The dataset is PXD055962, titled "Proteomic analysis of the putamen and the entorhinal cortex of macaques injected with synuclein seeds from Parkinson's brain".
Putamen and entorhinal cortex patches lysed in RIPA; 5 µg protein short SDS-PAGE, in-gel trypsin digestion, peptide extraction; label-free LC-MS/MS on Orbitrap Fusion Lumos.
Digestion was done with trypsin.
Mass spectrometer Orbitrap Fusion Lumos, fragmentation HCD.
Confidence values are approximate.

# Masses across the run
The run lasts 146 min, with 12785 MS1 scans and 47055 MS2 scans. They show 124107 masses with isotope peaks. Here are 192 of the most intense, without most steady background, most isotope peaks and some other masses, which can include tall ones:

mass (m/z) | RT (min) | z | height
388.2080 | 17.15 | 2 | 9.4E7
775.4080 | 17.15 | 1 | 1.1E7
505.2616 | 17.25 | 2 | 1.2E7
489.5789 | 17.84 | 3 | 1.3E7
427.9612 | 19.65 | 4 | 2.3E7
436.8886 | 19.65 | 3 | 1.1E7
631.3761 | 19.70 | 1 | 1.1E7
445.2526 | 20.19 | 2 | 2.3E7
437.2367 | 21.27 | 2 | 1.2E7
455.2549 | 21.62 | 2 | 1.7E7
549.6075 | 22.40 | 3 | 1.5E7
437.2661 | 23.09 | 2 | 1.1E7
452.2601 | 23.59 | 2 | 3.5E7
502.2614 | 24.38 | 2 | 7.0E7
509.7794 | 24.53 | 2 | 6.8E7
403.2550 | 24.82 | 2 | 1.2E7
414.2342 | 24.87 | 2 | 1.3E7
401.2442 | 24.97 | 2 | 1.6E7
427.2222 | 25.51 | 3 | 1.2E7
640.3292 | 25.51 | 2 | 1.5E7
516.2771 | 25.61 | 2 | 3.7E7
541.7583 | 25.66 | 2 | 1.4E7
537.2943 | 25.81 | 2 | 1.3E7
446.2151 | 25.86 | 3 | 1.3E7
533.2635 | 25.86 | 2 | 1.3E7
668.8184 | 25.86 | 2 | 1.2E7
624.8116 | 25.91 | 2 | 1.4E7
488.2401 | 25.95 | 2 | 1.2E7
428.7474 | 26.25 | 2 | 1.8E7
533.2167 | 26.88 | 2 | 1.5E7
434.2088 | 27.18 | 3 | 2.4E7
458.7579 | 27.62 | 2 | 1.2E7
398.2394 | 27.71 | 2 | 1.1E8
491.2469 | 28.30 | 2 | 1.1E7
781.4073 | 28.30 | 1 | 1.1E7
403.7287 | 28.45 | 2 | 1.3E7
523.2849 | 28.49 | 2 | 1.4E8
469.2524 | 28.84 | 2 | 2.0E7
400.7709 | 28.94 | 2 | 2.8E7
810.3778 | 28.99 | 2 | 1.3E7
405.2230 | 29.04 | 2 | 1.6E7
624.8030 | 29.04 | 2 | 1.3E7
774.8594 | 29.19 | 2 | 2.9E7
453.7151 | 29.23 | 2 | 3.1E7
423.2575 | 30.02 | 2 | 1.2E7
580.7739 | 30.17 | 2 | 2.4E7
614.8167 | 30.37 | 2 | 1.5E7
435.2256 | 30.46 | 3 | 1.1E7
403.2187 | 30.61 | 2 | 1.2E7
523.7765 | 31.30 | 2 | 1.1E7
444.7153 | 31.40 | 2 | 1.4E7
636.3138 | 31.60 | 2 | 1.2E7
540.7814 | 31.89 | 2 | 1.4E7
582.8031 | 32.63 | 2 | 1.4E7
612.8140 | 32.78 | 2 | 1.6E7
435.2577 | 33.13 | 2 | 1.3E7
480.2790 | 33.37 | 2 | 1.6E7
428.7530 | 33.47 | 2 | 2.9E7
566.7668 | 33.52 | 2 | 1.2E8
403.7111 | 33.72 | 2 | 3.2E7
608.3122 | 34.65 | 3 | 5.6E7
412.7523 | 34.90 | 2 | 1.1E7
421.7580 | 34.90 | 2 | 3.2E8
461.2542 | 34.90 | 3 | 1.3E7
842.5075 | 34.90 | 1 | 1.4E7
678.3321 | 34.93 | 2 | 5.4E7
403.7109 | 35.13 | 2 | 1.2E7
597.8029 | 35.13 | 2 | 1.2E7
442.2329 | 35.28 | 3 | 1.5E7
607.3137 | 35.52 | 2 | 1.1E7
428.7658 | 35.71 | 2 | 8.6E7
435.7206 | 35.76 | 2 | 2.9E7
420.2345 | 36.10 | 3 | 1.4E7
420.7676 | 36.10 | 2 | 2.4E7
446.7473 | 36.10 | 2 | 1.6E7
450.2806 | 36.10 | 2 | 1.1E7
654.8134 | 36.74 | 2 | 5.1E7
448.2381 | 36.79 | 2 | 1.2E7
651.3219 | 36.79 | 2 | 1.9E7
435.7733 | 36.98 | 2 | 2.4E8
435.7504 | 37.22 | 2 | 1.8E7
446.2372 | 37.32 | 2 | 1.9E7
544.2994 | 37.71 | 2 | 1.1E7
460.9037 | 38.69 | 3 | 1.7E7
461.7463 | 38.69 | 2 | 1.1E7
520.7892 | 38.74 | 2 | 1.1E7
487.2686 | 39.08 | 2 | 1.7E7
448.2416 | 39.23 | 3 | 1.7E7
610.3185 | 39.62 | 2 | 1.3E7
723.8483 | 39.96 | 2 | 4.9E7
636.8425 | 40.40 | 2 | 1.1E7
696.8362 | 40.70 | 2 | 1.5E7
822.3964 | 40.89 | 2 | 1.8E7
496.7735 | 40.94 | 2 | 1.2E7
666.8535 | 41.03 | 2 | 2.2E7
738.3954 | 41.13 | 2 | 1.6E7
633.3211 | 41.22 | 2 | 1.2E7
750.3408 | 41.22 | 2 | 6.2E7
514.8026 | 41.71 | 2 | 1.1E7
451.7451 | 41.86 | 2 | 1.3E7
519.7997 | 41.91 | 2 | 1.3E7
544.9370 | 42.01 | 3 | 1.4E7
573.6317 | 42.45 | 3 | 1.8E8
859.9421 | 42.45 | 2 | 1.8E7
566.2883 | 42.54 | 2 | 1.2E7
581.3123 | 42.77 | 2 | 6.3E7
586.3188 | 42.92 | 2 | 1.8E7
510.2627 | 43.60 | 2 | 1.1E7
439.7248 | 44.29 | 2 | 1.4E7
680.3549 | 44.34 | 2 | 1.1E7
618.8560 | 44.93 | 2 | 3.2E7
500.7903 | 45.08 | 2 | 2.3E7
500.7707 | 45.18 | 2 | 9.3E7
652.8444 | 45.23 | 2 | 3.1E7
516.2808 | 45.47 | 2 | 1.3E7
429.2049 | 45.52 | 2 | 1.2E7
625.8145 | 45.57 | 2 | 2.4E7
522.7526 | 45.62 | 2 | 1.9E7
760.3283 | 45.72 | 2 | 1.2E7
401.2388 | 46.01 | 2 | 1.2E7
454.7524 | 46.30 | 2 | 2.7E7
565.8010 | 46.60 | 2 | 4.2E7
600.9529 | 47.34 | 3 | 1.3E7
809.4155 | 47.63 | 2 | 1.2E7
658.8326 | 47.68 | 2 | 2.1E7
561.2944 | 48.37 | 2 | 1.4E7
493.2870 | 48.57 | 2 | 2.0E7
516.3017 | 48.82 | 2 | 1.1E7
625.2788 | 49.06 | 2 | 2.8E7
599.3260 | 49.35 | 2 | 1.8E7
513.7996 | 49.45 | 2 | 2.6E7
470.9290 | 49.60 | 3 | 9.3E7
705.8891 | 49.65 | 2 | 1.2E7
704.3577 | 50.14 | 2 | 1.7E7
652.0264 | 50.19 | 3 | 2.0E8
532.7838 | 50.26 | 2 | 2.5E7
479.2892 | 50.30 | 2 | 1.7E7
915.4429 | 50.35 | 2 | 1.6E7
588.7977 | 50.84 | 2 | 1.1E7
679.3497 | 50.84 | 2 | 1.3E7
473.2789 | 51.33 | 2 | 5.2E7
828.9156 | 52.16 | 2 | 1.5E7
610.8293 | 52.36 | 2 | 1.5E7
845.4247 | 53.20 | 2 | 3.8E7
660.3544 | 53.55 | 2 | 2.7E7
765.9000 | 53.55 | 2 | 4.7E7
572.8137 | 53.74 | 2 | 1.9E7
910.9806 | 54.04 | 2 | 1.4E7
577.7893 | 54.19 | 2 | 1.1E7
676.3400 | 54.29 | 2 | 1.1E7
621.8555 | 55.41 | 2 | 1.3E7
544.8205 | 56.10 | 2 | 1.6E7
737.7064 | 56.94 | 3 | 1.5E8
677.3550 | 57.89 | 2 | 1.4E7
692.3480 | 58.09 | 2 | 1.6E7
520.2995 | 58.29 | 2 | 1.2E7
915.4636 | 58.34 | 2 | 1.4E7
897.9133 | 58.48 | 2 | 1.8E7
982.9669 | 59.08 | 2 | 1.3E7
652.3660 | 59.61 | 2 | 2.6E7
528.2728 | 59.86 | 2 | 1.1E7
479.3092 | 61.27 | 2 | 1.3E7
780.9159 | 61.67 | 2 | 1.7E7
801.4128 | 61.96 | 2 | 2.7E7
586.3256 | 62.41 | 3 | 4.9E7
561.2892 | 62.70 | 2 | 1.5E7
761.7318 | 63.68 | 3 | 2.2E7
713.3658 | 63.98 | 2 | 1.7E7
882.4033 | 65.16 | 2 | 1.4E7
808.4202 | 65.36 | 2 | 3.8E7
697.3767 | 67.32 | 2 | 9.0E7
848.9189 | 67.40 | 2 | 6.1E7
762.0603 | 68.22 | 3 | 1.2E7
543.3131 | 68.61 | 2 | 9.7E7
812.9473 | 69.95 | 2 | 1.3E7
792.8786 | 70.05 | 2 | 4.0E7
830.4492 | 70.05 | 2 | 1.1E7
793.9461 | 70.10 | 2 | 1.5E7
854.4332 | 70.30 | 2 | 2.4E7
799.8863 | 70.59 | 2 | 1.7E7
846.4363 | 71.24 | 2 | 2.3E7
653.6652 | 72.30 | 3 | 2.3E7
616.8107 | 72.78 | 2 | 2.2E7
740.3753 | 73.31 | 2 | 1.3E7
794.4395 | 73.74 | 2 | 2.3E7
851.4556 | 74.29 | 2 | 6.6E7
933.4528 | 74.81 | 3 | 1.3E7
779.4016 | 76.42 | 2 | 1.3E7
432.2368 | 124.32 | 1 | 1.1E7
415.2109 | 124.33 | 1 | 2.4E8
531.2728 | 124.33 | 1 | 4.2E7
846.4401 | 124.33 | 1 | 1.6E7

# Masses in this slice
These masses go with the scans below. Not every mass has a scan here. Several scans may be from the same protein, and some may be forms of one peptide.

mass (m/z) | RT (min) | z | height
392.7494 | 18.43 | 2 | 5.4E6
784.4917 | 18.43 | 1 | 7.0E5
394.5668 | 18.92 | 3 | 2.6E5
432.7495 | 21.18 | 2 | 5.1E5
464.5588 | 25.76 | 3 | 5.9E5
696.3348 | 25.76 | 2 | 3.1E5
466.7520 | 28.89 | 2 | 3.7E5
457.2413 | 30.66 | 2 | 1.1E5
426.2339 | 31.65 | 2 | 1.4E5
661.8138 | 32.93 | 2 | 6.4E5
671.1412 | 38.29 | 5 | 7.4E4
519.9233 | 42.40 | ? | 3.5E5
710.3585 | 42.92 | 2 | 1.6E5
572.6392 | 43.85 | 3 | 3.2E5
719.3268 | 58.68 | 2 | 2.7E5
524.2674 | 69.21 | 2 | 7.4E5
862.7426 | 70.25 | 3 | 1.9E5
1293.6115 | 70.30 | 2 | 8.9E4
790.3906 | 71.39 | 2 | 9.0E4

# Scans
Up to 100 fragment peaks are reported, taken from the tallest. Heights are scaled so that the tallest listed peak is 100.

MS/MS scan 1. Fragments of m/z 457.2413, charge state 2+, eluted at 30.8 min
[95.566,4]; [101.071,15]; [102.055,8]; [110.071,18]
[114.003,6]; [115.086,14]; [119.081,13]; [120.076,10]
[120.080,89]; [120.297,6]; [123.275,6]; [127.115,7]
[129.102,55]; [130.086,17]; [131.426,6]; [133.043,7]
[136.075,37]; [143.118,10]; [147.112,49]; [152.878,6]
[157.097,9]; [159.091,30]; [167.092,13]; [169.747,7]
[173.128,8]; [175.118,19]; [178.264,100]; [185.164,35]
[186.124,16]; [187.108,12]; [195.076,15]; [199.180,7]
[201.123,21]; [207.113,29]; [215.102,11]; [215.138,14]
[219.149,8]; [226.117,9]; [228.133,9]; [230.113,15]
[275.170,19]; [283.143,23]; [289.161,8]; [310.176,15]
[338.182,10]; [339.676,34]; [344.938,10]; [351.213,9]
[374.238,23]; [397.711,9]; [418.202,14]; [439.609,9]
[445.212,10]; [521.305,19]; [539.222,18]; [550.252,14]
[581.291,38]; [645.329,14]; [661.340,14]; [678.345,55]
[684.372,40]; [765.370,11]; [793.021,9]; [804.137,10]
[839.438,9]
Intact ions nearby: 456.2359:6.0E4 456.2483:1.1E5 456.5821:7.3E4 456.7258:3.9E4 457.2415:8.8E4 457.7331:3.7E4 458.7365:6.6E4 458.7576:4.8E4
Potential peptides: {"TQYFVGAK": 0.99}
Source protein: Tissue alpha-L-fucosidase (FUCA1, A0A096MZ79, Papio anubis)
Ions assigned:
101.071: Q immonium
120.080: F immonium
129.102: y(1)-H2O
130.086: y(1)-NH3
136.075: Y immonium
147.112: y(1)
201.123: y(2)-NH3
228.133: int(VGA)
230.113: b(2)
275.170: y(3)
374.238: y(4)
521.305: y(5)
684.372: y(6)

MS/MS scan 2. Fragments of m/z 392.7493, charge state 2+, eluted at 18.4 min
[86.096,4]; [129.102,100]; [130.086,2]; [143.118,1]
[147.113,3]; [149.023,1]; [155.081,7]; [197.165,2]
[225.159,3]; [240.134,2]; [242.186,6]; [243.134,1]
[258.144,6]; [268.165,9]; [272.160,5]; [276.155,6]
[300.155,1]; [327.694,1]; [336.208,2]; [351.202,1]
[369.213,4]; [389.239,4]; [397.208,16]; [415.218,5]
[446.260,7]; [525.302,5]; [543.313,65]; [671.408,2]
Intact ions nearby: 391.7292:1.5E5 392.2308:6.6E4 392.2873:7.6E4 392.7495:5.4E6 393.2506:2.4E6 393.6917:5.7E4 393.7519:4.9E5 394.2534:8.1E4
Potential peptides: {"LKPGLEK": 0.99}
Source protein: 2',3'-cyclic-nucleotide 3'-phosphodiesterase (CNP, A0A096P5R1, Papio anubis)
Ions assigned:
86.096: L/I immonium
129.102: y(1)-H2O
130.086: y(1)-NH3
147.113: y(1)
155.081: int(PG)
225.159: b(2)-NH3
242.186: b(2)
243.134: int(LE)
258.144: y(2)-H2O
268.165: int(PGL)
272.160: y(5)²⁺
276.155: y(2)
300.155: int(GLE)
327.694: y(6)-NH3²⁺
336.208: y(6)²⁺
389.239: y(3)
397.208: int(PGLE)
446.260: y(4)
525.302: y(5)-H2O
543.313: y(5)
671.408: y(6)

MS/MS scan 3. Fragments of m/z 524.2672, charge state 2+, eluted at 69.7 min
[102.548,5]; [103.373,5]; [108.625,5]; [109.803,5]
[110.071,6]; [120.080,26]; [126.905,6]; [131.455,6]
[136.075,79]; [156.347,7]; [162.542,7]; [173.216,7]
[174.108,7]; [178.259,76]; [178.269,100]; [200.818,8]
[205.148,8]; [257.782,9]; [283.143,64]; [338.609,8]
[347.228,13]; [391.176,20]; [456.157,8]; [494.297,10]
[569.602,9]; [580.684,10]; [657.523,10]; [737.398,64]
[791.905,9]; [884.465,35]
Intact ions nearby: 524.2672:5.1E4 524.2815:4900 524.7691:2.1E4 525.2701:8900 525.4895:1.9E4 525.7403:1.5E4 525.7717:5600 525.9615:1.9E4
Potential peptides: {"YFGWFLSK": 0.98}
Source protein: 2',3'-cyclic-nucleotide 3'-phosphodiesterase (CNP, A0A096P5R1, Papio anubis)
Ions assigned:
120.080: F immonium
136.075: Y immonium
283.143: a(2)
347.228: y(3)
391.176: int(FGW)
494.297: y(4)
737.398: y(6)
884.465: y(7)

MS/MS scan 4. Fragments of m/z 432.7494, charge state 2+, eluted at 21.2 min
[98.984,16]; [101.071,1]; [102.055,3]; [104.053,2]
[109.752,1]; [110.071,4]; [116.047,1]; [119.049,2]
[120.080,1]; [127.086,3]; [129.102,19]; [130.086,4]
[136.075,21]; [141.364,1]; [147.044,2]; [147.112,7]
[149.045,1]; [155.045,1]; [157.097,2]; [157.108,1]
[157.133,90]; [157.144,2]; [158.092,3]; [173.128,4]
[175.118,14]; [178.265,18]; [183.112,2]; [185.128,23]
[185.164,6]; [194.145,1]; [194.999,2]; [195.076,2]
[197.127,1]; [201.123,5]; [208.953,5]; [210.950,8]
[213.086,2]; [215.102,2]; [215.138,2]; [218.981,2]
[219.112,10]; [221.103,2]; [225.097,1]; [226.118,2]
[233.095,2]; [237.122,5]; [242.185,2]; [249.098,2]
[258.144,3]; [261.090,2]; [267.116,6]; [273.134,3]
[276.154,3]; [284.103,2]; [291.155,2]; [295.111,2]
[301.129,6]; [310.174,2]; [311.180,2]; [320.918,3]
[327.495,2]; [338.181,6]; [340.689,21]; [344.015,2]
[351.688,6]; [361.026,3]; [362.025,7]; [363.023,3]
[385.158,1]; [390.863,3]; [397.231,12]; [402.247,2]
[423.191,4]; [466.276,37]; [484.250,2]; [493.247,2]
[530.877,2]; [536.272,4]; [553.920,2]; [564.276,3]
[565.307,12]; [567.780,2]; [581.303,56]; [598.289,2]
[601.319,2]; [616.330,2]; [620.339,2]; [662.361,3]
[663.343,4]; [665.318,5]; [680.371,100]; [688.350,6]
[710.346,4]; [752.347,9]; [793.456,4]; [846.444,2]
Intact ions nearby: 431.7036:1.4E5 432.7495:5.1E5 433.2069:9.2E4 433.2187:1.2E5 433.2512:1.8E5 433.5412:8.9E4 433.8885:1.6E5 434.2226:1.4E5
Potential peptides: {"AIVDKYR": 0.99}
Source protein: 2',3'-cyclic-nucleotide 3'-phosphodiesterase (CNP, A0A096P5R1, Papio anubis)
Ions assigned:
136.075: Y immonium
157.108: y(1)-H2O
157.133: a(2)
158.092: y(1)-NH3
175.118: y(1)
185.128: b(2)
215.102: int(VD)
291.155: y(4)²⁺
338.181: y(2)
340.689: y(5)²⁺
397.231: y(6)²⁺
466.276: y(3)
564.276: y(4)-NH3
581.303: y(4)
662.361: y(5)-H2O
663.343: y(5)-NH3
680.371: y(5)
793.456: y(6)

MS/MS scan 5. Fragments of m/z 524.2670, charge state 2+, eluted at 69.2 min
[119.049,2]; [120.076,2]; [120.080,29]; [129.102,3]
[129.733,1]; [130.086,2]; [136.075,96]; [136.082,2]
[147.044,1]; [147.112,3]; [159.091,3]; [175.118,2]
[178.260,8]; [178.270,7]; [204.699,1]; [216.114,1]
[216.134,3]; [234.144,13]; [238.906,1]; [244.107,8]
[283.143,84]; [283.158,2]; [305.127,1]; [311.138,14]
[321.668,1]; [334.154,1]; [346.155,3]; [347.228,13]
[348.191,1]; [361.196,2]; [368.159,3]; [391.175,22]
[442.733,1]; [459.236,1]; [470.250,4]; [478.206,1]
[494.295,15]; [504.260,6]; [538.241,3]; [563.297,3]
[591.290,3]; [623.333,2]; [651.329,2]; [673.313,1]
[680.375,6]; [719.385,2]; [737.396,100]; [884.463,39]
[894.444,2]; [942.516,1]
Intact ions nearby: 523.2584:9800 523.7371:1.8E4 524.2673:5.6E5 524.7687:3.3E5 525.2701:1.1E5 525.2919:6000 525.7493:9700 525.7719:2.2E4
The same precursor as scan 3. Shared peaks include scan 3's y(3), y(4), y(6) and y(7).
Potential peptides: {"YFGWFLSK": 0.99}
Source protein: 2',3'-cyclic-nucleotide 3'-phosphodiesterase (CNP, A0A096P5R1, Papio anubis)
Ions assigned:
120.080: F immonium
129.102: y(1)-H2O
130.086: y(1)-NH3
136.075: Y immonium
147.112: y(1)
159.091: W immonium
216.114: int(GW-CO)
216.134: y(2)-H2O
234.144: y(2)
244.107: int(GW)
283.143: a(2)
311.138: b(2)
334.154: int(WF)
347.228: y(3)
348.191: int(FLS)
368.159: b(3)
391.175: int(FGW)
442.733: y(7)²⁺
494.295: y(4)
504.260: int(GWFL)
538.241: int(FGWF)
680.375: y(5)
719.385: y(6)-H2O
737.396: y(6)
884.463: y(7)

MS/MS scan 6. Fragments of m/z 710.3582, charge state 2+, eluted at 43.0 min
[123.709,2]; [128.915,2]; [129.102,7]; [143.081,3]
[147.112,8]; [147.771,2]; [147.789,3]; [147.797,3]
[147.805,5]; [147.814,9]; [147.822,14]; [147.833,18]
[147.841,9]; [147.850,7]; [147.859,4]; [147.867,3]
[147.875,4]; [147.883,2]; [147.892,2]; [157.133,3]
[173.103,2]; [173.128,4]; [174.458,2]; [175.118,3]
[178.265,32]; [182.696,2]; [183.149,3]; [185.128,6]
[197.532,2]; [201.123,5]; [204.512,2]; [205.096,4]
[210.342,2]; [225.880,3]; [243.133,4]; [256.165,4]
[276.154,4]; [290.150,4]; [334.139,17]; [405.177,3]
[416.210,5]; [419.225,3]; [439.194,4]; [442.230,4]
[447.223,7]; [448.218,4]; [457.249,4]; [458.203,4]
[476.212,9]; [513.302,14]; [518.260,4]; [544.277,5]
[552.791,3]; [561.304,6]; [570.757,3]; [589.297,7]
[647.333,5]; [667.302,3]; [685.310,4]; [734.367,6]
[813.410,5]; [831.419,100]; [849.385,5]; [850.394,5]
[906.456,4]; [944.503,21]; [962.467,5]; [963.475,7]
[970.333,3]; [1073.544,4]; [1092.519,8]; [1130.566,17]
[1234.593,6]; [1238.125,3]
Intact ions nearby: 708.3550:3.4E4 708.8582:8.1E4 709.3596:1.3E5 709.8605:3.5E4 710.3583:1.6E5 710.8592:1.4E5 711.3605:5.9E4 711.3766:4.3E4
Potential peptides: {"AAFGELPSGGGTVEK": 0.99}
Source protein: Aldose 1-epimerase (GALM, A0A096MYS2, Papio anubis)
Ions assigned:
129.102: y(1)-H2O
143.081: b(2)
147.112: y(1)
276.154: y(2)
290.150: b(3)
334.139: int(FGE)
405.177: int(AFGE)
416.210: y(9)²⁺
447.223: int(FGEL)
448.218: a(5)
458.203: b(5)-H2O
476.212: b(5)
561.304: a(6)
589.297: b(6)
647.333: y(7)
734.367: y(8)
813.410: y(9)-H2O
831.419: y(9)
944.503: y(10)
1073.544: y(11)
1130.566: y(12)

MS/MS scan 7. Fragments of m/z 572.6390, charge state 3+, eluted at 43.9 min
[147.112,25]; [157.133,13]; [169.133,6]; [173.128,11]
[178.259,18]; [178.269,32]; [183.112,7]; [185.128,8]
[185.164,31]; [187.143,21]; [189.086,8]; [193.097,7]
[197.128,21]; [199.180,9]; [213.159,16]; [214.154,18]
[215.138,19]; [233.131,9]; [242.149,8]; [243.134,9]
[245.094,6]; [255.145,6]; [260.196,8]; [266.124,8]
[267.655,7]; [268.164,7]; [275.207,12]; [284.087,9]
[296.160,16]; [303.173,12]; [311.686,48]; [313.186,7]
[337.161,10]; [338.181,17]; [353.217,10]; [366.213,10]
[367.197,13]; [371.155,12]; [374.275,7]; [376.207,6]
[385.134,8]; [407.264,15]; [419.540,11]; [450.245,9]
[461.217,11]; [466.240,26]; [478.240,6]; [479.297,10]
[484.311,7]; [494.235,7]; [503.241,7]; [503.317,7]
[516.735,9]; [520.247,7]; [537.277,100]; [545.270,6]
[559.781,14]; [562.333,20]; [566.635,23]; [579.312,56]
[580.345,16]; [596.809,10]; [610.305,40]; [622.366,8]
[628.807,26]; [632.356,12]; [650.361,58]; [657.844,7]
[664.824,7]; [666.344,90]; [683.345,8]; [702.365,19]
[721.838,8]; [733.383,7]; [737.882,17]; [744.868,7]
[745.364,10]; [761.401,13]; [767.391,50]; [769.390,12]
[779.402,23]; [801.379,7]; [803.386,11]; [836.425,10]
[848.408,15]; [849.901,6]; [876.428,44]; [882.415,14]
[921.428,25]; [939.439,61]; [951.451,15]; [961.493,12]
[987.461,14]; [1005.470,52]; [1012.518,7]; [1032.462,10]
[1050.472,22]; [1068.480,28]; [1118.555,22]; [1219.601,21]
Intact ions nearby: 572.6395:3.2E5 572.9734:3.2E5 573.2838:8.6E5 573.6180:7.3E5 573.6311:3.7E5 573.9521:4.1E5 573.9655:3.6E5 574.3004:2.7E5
Potential peptides: {"QLAALTLEDEEEVKK": 0.99}
Source protein: 1-phosphatidylinositol 4,5-bisphosphate phosphodiesterase (PLCB1, A0A096NVH5, Papio anubis)
Ions assigned:
147.112: y(1)
214.154: a(2)
242.149: b(2)
275.207: y(2)
296.160: b(3)-NH3
313.186: b(3)
366.213: b(4)-H2O
367.197: b(4)-NH3
374.275: y(3)
479.297: b(5)-H2O
494.235: y(8)-H2O²⁺
503.241: y(8)²⁺
503.317: y(4)
559.781: y(9)²⁺
566.635: p-H2O³⁺
580.345: b(6)-H2O
610.305: y(10)²⁺
632.356: y(5)
657.844: y(11)-H2O²⁺
702.365: y(12)²⁺
737.882: y(13)²⁺
761.401: y(6)
876.428: y(7)
987.461: y(8)-H2O
1005.470: y(8)
1118.555: y(9)
1219.601: y(10)

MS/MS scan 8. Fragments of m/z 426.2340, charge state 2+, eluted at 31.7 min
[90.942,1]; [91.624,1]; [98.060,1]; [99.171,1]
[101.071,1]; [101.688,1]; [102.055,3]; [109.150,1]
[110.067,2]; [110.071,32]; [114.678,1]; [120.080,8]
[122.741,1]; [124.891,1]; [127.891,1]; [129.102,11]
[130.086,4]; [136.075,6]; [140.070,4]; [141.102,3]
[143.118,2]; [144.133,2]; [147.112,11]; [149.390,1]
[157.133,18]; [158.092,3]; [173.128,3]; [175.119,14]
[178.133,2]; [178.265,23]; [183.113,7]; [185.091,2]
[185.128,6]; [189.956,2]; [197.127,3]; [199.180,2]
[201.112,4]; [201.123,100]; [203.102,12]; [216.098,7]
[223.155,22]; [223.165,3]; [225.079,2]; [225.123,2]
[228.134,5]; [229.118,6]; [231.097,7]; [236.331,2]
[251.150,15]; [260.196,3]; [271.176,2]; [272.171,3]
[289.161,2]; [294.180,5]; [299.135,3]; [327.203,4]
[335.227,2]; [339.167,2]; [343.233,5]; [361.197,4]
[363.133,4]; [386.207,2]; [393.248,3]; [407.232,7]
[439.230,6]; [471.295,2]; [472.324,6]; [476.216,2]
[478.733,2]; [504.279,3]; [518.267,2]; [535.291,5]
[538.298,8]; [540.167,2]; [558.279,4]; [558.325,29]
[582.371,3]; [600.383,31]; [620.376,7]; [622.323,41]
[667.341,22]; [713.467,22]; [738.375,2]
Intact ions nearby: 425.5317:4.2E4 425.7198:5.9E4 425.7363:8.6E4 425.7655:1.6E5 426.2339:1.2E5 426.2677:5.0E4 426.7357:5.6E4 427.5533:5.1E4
Potential peptides: no reliable match

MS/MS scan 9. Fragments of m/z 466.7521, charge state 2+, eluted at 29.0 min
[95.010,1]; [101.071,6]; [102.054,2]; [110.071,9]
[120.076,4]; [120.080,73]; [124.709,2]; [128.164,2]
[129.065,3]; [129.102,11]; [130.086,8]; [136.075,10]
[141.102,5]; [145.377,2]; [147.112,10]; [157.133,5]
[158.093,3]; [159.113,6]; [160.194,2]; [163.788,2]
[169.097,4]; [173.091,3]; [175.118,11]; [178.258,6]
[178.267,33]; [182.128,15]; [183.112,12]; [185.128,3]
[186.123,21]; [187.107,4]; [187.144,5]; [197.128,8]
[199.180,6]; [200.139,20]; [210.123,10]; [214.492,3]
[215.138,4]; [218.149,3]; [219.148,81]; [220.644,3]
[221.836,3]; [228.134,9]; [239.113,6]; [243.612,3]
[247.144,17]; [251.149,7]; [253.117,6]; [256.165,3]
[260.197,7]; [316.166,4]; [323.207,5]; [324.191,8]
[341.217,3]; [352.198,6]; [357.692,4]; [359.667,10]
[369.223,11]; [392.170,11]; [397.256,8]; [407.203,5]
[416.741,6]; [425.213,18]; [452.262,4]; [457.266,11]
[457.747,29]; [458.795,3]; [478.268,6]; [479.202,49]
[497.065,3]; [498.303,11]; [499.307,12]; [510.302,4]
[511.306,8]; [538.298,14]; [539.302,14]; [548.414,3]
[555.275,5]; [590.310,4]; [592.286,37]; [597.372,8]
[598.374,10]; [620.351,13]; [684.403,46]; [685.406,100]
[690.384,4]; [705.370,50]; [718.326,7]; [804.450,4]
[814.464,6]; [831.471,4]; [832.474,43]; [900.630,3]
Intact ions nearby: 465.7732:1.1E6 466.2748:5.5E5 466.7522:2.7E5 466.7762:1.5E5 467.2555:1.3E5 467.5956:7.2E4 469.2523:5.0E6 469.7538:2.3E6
Potential peptides: {"QVLLSGC(+57.02)R": 0.99}
Source protein: 1-phosphatidylinositol 4,5-bisphosphate phosphodiesterase (PLCB1, A0A096NVH5, Papio anubis)
Ions assigned:
101.071: a(1)
158.093: y(1)-NH3
175.118: y(1)
200.139: a(2)
210.123: b(2)-H2O
228.134: b(2)
323.207: b(3)-H2O
324.191: b(3)-NH3
341.217: b(3)
392.170: y(3)
457.747: p-H2O²⁺
479.202: y(4)
592.286: y(5)
705.370: y(6)
Another precursor seems to contribute: VFSVTHIK [z=2] - y(1) 147.112, b(2) 247.144, y(2) 260.197, y(3) 397.256, y(4) 498.303, y(5) 597.372, y(6) 684.403, y(7) 831.471

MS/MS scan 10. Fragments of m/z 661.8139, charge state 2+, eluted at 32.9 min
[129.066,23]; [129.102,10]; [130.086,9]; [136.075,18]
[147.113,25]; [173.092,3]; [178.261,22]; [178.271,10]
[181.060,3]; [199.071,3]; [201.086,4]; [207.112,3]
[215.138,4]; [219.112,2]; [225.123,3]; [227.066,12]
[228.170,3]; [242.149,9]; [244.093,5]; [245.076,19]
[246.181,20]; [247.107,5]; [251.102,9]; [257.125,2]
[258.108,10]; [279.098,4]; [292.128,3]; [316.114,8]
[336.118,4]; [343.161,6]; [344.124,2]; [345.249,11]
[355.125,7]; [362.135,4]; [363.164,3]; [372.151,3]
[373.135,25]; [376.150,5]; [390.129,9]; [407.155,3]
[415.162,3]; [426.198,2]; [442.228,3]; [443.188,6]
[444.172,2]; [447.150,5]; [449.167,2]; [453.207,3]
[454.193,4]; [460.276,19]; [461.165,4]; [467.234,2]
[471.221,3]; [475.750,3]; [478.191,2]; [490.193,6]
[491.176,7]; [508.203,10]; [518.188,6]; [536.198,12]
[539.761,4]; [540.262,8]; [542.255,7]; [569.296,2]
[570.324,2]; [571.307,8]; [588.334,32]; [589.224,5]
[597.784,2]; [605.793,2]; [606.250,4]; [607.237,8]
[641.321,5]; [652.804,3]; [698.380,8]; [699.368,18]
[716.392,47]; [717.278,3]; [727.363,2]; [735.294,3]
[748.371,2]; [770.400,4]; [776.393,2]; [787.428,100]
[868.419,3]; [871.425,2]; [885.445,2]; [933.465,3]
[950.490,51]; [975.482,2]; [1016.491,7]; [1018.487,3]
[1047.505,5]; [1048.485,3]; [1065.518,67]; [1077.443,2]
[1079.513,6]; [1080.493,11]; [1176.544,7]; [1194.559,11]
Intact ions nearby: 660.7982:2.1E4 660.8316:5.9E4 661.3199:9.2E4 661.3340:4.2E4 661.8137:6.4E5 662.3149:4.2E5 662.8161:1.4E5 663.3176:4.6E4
Potential peptides: {"GAEDYAQQDVVK": 0.99}
Source protein: 2',3'-cyclic-nucleotide 3'-phosphodiesterase (CNP, A0A096P5R1, Papio anubis)
Ions assigned:
129.066: b(2)
129.102: y(1)-H2O
130.086: y(1)-NH3
136.075: Y immonium
147.113: y(1)
173.092: int(AE-CO)
201.086: int(AE)
227.066: int(ED-H2O)
228.170: y(2)-H2O
244.093: int(QD)
245.076: int(ED)
246.181: y(2)
251.102: int(DY-CO)
257.125: int(QQ)
258.108: b(3)
279.098: int(DY)
316.114: int(AED)
343.161: int(QDV)
345.249: y(3)
355.125: b(4)-H2O
363.164: int(YAQ)
372.151: int(QQD)
373.135: b(4)
442.228: int(QDVV)
443.188: int(AQQD)
460.276: y(4)
467.234: y(8)-NH3²⁺
471.221: int(QQDV)
475.750: y(8)²⁺
478.191: int(DYAQ)
508.203: a(5)
518.188: b(5)-H2O
536.198: b(5)
570.324: y(5)-H2O
571.307: y(5)-NH3
588.334: y(5)
589.224: b(6)-H2O
597.784: y(10)²⁺
607.237: b(6)
652.804: p-H2O²⁺
698.380: y(6)-H2O
699.368: y(6)-NH3
716.392: y(6)
717.278: b(7)-H2O
735.294: b(7)
770.400: y(7)-NH3
787.428: y(7)
933.465: y(8)-NH3
950.490: y(8)
1047.505: y(9)-H2O
1048.485: y(9)-NH3
1065.518: y(9)
1077.443: b(10)
1176.544: y(10)-H2O
1194.559: y(10)

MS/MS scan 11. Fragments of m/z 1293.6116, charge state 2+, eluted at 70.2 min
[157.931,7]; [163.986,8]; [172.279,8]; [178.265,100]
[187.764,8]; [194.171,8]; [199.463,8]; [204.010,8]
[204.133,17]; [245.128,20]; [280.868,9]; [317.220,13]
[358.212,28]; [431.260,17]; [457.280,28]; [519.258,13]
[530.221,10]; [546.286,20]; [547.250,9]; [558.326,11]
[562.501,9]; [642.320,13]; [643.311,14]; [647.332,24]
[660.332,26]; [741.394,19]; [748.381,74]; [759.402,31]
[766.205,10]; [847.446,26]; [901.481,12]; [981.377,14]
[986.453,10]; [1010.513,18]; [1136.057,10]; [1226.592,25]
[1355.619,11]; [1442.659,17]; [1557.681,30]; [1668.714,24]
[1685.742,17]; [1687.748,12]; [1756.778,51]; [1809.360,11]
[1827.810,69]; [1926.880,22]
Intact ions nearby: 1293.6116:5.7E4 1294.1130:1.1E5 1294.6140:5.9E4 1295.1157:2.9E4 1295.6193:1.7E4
Potential peptides: {"TSNPFLVAAQDSETDYVTTDNLGK": 0.99}
Source protein: Reticulon (RTN4, A0A096N0R3, Papio anubis)
Ions assigned:
204.133: y(2)
245.128: int(PF)
317.220: y(3)
358.212: int(PFL)
431.260: y(4)
457.280: int(PFLV)
519.258: a(5)
530.221: b(5)-NH3
546.286: y(5)
547.250: b(5)
642.320: b(6)-H2O
643.311: b(6)-NH3
647.332: y(6)
660.332: b(6)
741.394: b(7)-H2O
748.381: y(7)
759.402: b(7)
847.446: y(8)
901.481: b(9)
1010.513: y(9)
1226.592: y(11)
1355.619: y(12)
1442.659: y(13)
1557.681: y(14)
1668.714: y(15)-NH3
1685.742: y(15)
1756.778: y(16)
1827.810: y(17)
1926.880: y(18)

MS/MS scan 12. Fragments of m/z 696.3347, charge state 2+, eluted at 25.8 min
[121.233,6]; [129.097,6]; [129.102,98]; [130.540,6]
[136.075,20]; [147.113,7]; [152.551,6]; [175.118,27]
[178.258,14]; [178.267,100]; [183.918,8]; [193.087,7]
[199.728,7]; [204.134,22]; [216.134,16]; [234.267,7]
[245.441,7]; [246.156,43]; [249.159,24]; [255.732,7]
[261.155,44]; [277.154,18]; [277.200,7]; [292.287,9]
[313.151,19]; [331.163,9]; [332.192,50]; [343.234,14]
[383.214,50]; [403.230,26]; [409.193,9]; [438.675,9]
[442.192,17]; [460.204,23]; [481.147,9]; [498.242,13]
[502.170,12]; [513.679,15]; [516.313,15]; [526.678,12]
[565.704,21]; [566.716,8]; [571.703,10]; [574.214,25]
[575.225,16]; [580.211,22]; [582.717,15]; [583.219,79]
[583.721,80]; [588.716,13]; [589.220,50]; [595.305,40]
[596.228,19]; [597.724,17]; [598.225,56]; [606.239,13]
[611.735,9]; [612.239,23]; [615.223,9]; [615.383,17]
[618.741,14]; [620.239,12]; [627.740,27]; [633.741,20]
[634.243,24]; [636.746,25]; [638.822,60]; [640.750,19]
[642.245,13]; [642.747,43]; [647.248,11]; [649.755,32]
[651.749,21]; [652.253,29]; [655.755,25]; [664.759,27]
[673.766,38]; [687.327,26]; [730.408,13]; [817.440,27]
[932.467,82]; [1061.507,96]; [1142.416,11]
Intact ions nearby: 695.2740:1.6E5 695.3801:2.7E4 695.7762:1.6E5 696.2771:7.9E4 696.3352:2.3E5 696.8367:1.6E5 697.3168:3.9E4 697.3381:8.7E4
Potential peptides: {"DSKEDSDVLAAGGK": 0.99}
Source protein: Reticulon (RTN4, A0A096N0R3, Papio anubis)
Ions assigned:
129.102: y(1)-H2O
147.113: y(1)
204.134: y(2)
261.155: y(3)
313.151: b(3)-H2O
331.163: b(3)
332.192: y(4)
403.230: y(5)
442.192: b(4)-H2O
460.204: b(4)
516.313: y(6)
575.225: b(5)
595.305: y(12)²⁺
615.383: y(7)
638.822: y(13)²⁺
687.327: p-H2O²⁺
730.408: y(8)
817.440: y(9)
932.467: y(10)
1061.507: y(11)

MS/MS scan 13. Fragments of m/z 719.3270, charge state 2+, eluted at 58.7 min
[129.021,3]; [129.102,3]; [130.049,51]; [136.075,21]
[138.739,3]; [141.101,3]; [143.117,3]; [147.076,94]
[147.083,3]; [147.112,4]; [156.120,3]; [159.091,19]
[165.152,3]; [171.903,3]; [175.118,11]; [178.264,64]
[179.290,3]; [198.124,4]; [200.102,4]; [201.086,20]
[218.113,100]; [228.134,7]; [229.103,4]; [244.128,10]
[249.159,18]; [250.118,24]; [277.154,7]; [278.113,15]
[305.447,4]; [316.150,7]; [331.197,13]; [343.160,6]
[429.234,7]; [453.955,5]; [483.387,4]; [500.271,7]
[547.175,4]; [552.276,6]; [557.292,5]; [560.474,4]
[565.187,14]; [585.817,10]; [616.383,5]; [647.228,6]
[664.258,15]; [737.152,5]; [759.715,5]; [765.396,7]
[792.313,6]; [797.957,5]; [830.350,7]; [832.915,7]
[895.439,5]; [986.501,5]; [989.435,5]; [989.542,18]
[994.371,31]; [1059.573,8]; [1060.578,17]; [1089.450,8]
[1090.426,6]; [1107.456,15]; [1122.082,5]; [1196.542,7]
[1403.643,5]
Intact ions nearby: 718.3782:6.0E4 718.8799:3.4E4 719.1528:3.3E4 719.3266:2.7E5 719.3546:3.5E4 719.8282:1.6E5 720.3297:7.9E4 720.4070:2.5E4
Potential peptides: {"NYDGDVQSDILAQ": 0.99}
Source protein: Isocitrate dehydrogenase [NADP] (IDH2, A0A2I3NGT7, Papio anubis)
Ions assigned:
130.049: y(1)-NH3
136.075: Y immonium
147.076: y(1)
200.102: y(2)-H2O
201.086: y(2)-NH3
218.113: y(2)
228.134: int(VQ)
250.118: a(2)
278.113: b(2)
316.150: int(SDI)
331.197: y(3)
343.160: int(DVQ)
429.234: int(SDIL)
547.175: b(5)-H2O
565.187: b(5)
647.228: b(6)-NH3
664.258: b(6)
792.313: b(7)
994.371: b(9)
1089.450: b(10)-H2O
1090.426: b(10)-NH3
1107.456: b(10)

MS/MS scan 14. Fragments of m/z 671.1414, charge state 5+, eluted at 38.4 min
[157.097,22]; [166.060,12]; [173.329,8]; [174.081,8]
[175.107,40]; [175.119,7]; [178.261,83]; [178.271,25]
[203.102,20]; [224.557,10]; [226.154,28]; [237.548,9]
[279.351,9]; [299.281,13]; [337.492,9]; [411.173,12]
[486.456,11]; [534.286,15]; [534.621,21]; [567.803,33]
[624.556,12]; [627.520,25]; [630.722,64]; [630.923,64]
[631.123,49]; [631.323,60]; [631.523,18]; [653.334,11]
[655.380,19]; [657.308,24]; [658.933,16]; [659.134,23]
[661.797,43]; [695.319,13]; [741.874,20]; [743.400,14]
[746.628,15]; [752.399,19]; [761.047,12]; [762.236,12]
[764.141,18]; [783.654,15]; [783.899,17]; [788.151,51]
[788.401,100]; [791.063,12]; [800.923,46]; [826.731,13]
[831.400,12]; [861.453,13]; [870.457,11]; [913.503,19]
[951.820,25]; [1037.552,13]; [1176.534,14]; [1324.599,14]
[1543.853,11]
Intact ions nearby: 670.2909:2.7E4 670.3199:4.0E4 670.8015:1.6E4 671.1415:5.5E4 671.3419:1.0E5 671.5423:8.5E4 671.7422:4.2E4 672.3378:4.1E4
Potential peptides: {"TTPAEN(+0.98)GVNHTTSLTPKPPSQALHSQPAPGSVK as its M+1 isotope": 0.50, "TTPAENGVN(+0.98)HTTSLTPKPPSQALHSQPAPGSVK as its M+1 isotope": 0.10}
Source protein: 1-phosphatidylinositol 4,5-bisphosphate phosphodiesterase (PLCB1, A0A096NVH5, Papio anubis), if the peptide is right
Ions assigned, taking the likeliest candidate:
175.107: a(2)
203.102: b(2)
534.286: y(16)³⁺
534.621: y(16)³⁺ iso1
655.380: y(7)
743.400: y(22)³⁺
752.399: y(15)²⁺
800.923: y(16)²⁺
870.457: y(9)
913.503: y(18)²⁺

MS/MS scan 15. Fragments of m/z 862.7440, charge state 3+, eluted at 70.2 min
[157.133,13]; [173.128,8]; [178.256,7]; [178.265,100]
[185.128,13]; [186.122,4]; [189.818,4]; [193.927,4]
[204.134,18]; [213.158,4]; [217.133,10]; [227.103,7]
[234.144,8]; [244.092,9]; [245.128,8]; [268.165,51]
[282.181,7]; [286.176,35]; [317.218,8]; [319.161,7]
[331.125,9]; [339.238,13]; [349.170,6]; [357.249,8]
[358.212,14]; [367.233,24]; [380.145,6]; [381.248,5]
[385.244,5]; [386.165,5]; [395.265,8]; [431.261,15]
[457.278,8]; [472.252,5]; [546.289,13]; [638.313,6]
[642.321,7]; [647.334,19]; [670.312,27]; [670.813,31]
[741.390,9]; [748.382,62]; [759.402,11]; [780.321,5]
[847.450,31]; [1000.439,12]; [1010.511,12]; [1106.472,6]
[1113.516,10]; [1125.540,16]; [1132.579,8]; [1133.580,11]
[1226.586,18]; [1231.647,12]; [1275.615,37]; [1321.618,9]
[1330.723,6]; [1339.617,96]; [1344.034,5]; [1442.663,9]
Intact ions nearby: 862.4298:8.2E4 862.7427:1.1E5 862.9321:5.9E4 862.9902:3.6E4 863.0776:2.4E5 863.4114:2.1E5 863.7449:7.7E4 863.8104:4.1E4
Same neutral mass as scan 11, at another charge and at about the same time. The peaks in common include that scan's y(4), y(5), y(6), y(7), y(8), y(9), y(11) and y(13).
Potential peptides: {"TSNPFLVAAQDSETDYVTTDNLGK": 0.99}
Source protein: Reticulon (RTN4, A0A096N0R3, Papio anubis)
Ions assigned:
186.122: y(2)-H2O
204.134: y(2)
317.218: y(3)
331.125: int(QDS)
358.212: int(PFL)
380.145: int(TDY)
386.165: int(AAQD)
431.261: y(4)
457.278: int(PFLV)
472.252: int(NPFL)
546.289: y(5)
642.321: b(6)-H2O
647.334: y(6)
741.390: b(7)-H2O
748.382: y(7)
759.402: b(7)
847.450: y(8)
1010.511: y(9)
1125.540: y(10)
1226.586: y(11)
1442.663: y(13)
Another precursor seems to contribute: ALTVPELTQQM(+15.99)FDSK [z=2] - b(2) 185.128, y(2) 234.144, b(3) 286.176, y(3) 349.170, b(4) 385.244, y(8) 1000.439, y(9) 1113.516, y(11) 1339.617

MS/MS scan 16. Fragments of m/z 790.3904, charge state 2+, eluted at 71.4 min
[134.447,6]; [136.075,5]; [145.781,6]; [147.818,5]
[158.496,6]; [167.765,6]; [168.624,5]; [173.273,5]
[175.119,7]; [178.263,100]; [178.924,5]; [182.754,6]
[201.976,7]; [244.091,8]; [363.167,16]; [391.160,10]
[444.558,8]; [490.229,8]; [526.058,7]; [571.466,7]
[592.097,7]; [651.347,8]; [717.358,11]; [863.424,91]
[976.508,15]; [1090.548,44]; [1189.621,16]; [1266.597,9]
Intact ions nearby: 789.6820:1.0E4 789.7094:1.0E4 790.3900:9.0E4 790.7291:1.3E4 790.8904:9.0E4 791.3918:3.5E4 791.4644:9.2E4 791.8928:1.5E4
Potential peptides: {"ADGFVNLPDFTVER": 0.99}
Source protein: Interaction protein for cytohesin exchange factors 1 (IPCEF1, A0A8I5R6Y4, Papio anubis)
Ions assigned:
175.119: y(1)
244.091: b(3)
363.167: a(4)
391.160: b(4)
490.229: b(5)
651.347: y(5)
717.358: b(7)
863.424: y(7)
976.508: y(8)
1090.548: y(9)
1189.621: y(10)

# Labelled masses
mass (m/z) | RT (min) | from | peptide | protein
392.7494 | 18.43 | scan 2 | LKPGLEK | CNP
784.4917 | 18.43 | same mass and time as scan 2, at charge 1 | LKPGLEK | CNP
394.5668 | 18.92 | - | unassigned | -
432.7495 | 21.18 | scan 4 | AIVDKYR | CNP
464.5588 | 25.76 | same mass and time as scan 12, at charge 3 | DSKEDSDVLAAGGK | RTN4
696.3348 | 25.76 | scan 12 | DSKEDSDVLAAGGK | RTN4
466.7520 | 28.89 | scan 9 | QVLLSGC(+57.02)R | PLCB1
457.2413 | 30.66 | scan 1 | TQYFVGAK | FUCA1
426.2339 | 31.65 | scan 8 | unassigned | -
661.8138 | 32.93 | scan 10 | GAEDYAQQDVVK | CNP
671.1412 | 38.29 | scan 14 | TTPAEN(+0.98)GVNHTTSLTPKPPSQALHSQPAPGSVK as its M+1 isotope (only a guess) | PLCB1, if the peptide is right
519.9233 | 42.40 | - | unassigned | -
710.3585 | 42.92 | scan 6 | AAFGELPSGGGTVEK | GALM
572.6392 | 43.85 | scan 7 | QLAALTLEDEEEVKK | PLCB1
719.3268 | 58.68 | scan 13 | NYDGDVQSDILAQ | IDH2
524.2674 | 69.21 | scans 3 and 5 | YFGWFLSK | CNP
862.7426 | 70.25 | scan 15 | TSNPFLVAAQDSETDYVTTDNLGK | RTN4
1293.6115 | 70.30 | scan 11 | TSNPFLVAAQDSETDYVTTDNLGK | RTN4
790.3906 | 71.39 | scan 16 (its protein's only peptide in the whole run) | ADGFVNLPDFTVER | IPCEF1 (rests on one peptide)

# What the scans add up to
- Scans 2, 3, 4, 5 and 10: 4 peptides of 2',3'-cyclic-nucleotide 3'-phosphodiesterase (CNP, A0A096P5R1, Papio anubis). These scans cover residues 69-75, 177-183, 189-196 and 264-275 of its 421 residues.
- Scans 7 and 9: 2 peptides of 1-phosphatidylinositol 4,5-bisphosphate phosphodiesterase (PLCB1, A0A096NVH5, Papio anubis). These scans cover residues 351-358 and 826-840 of its 1216 residues. Scan 14 may belong here too.
- Scans 11, 12 and 15: 2 peptides of Reticulon (RTN4, A0A096N0R3, Papio anubis). These scans cover residues 400-413 and 516-539 of its 1194 residues.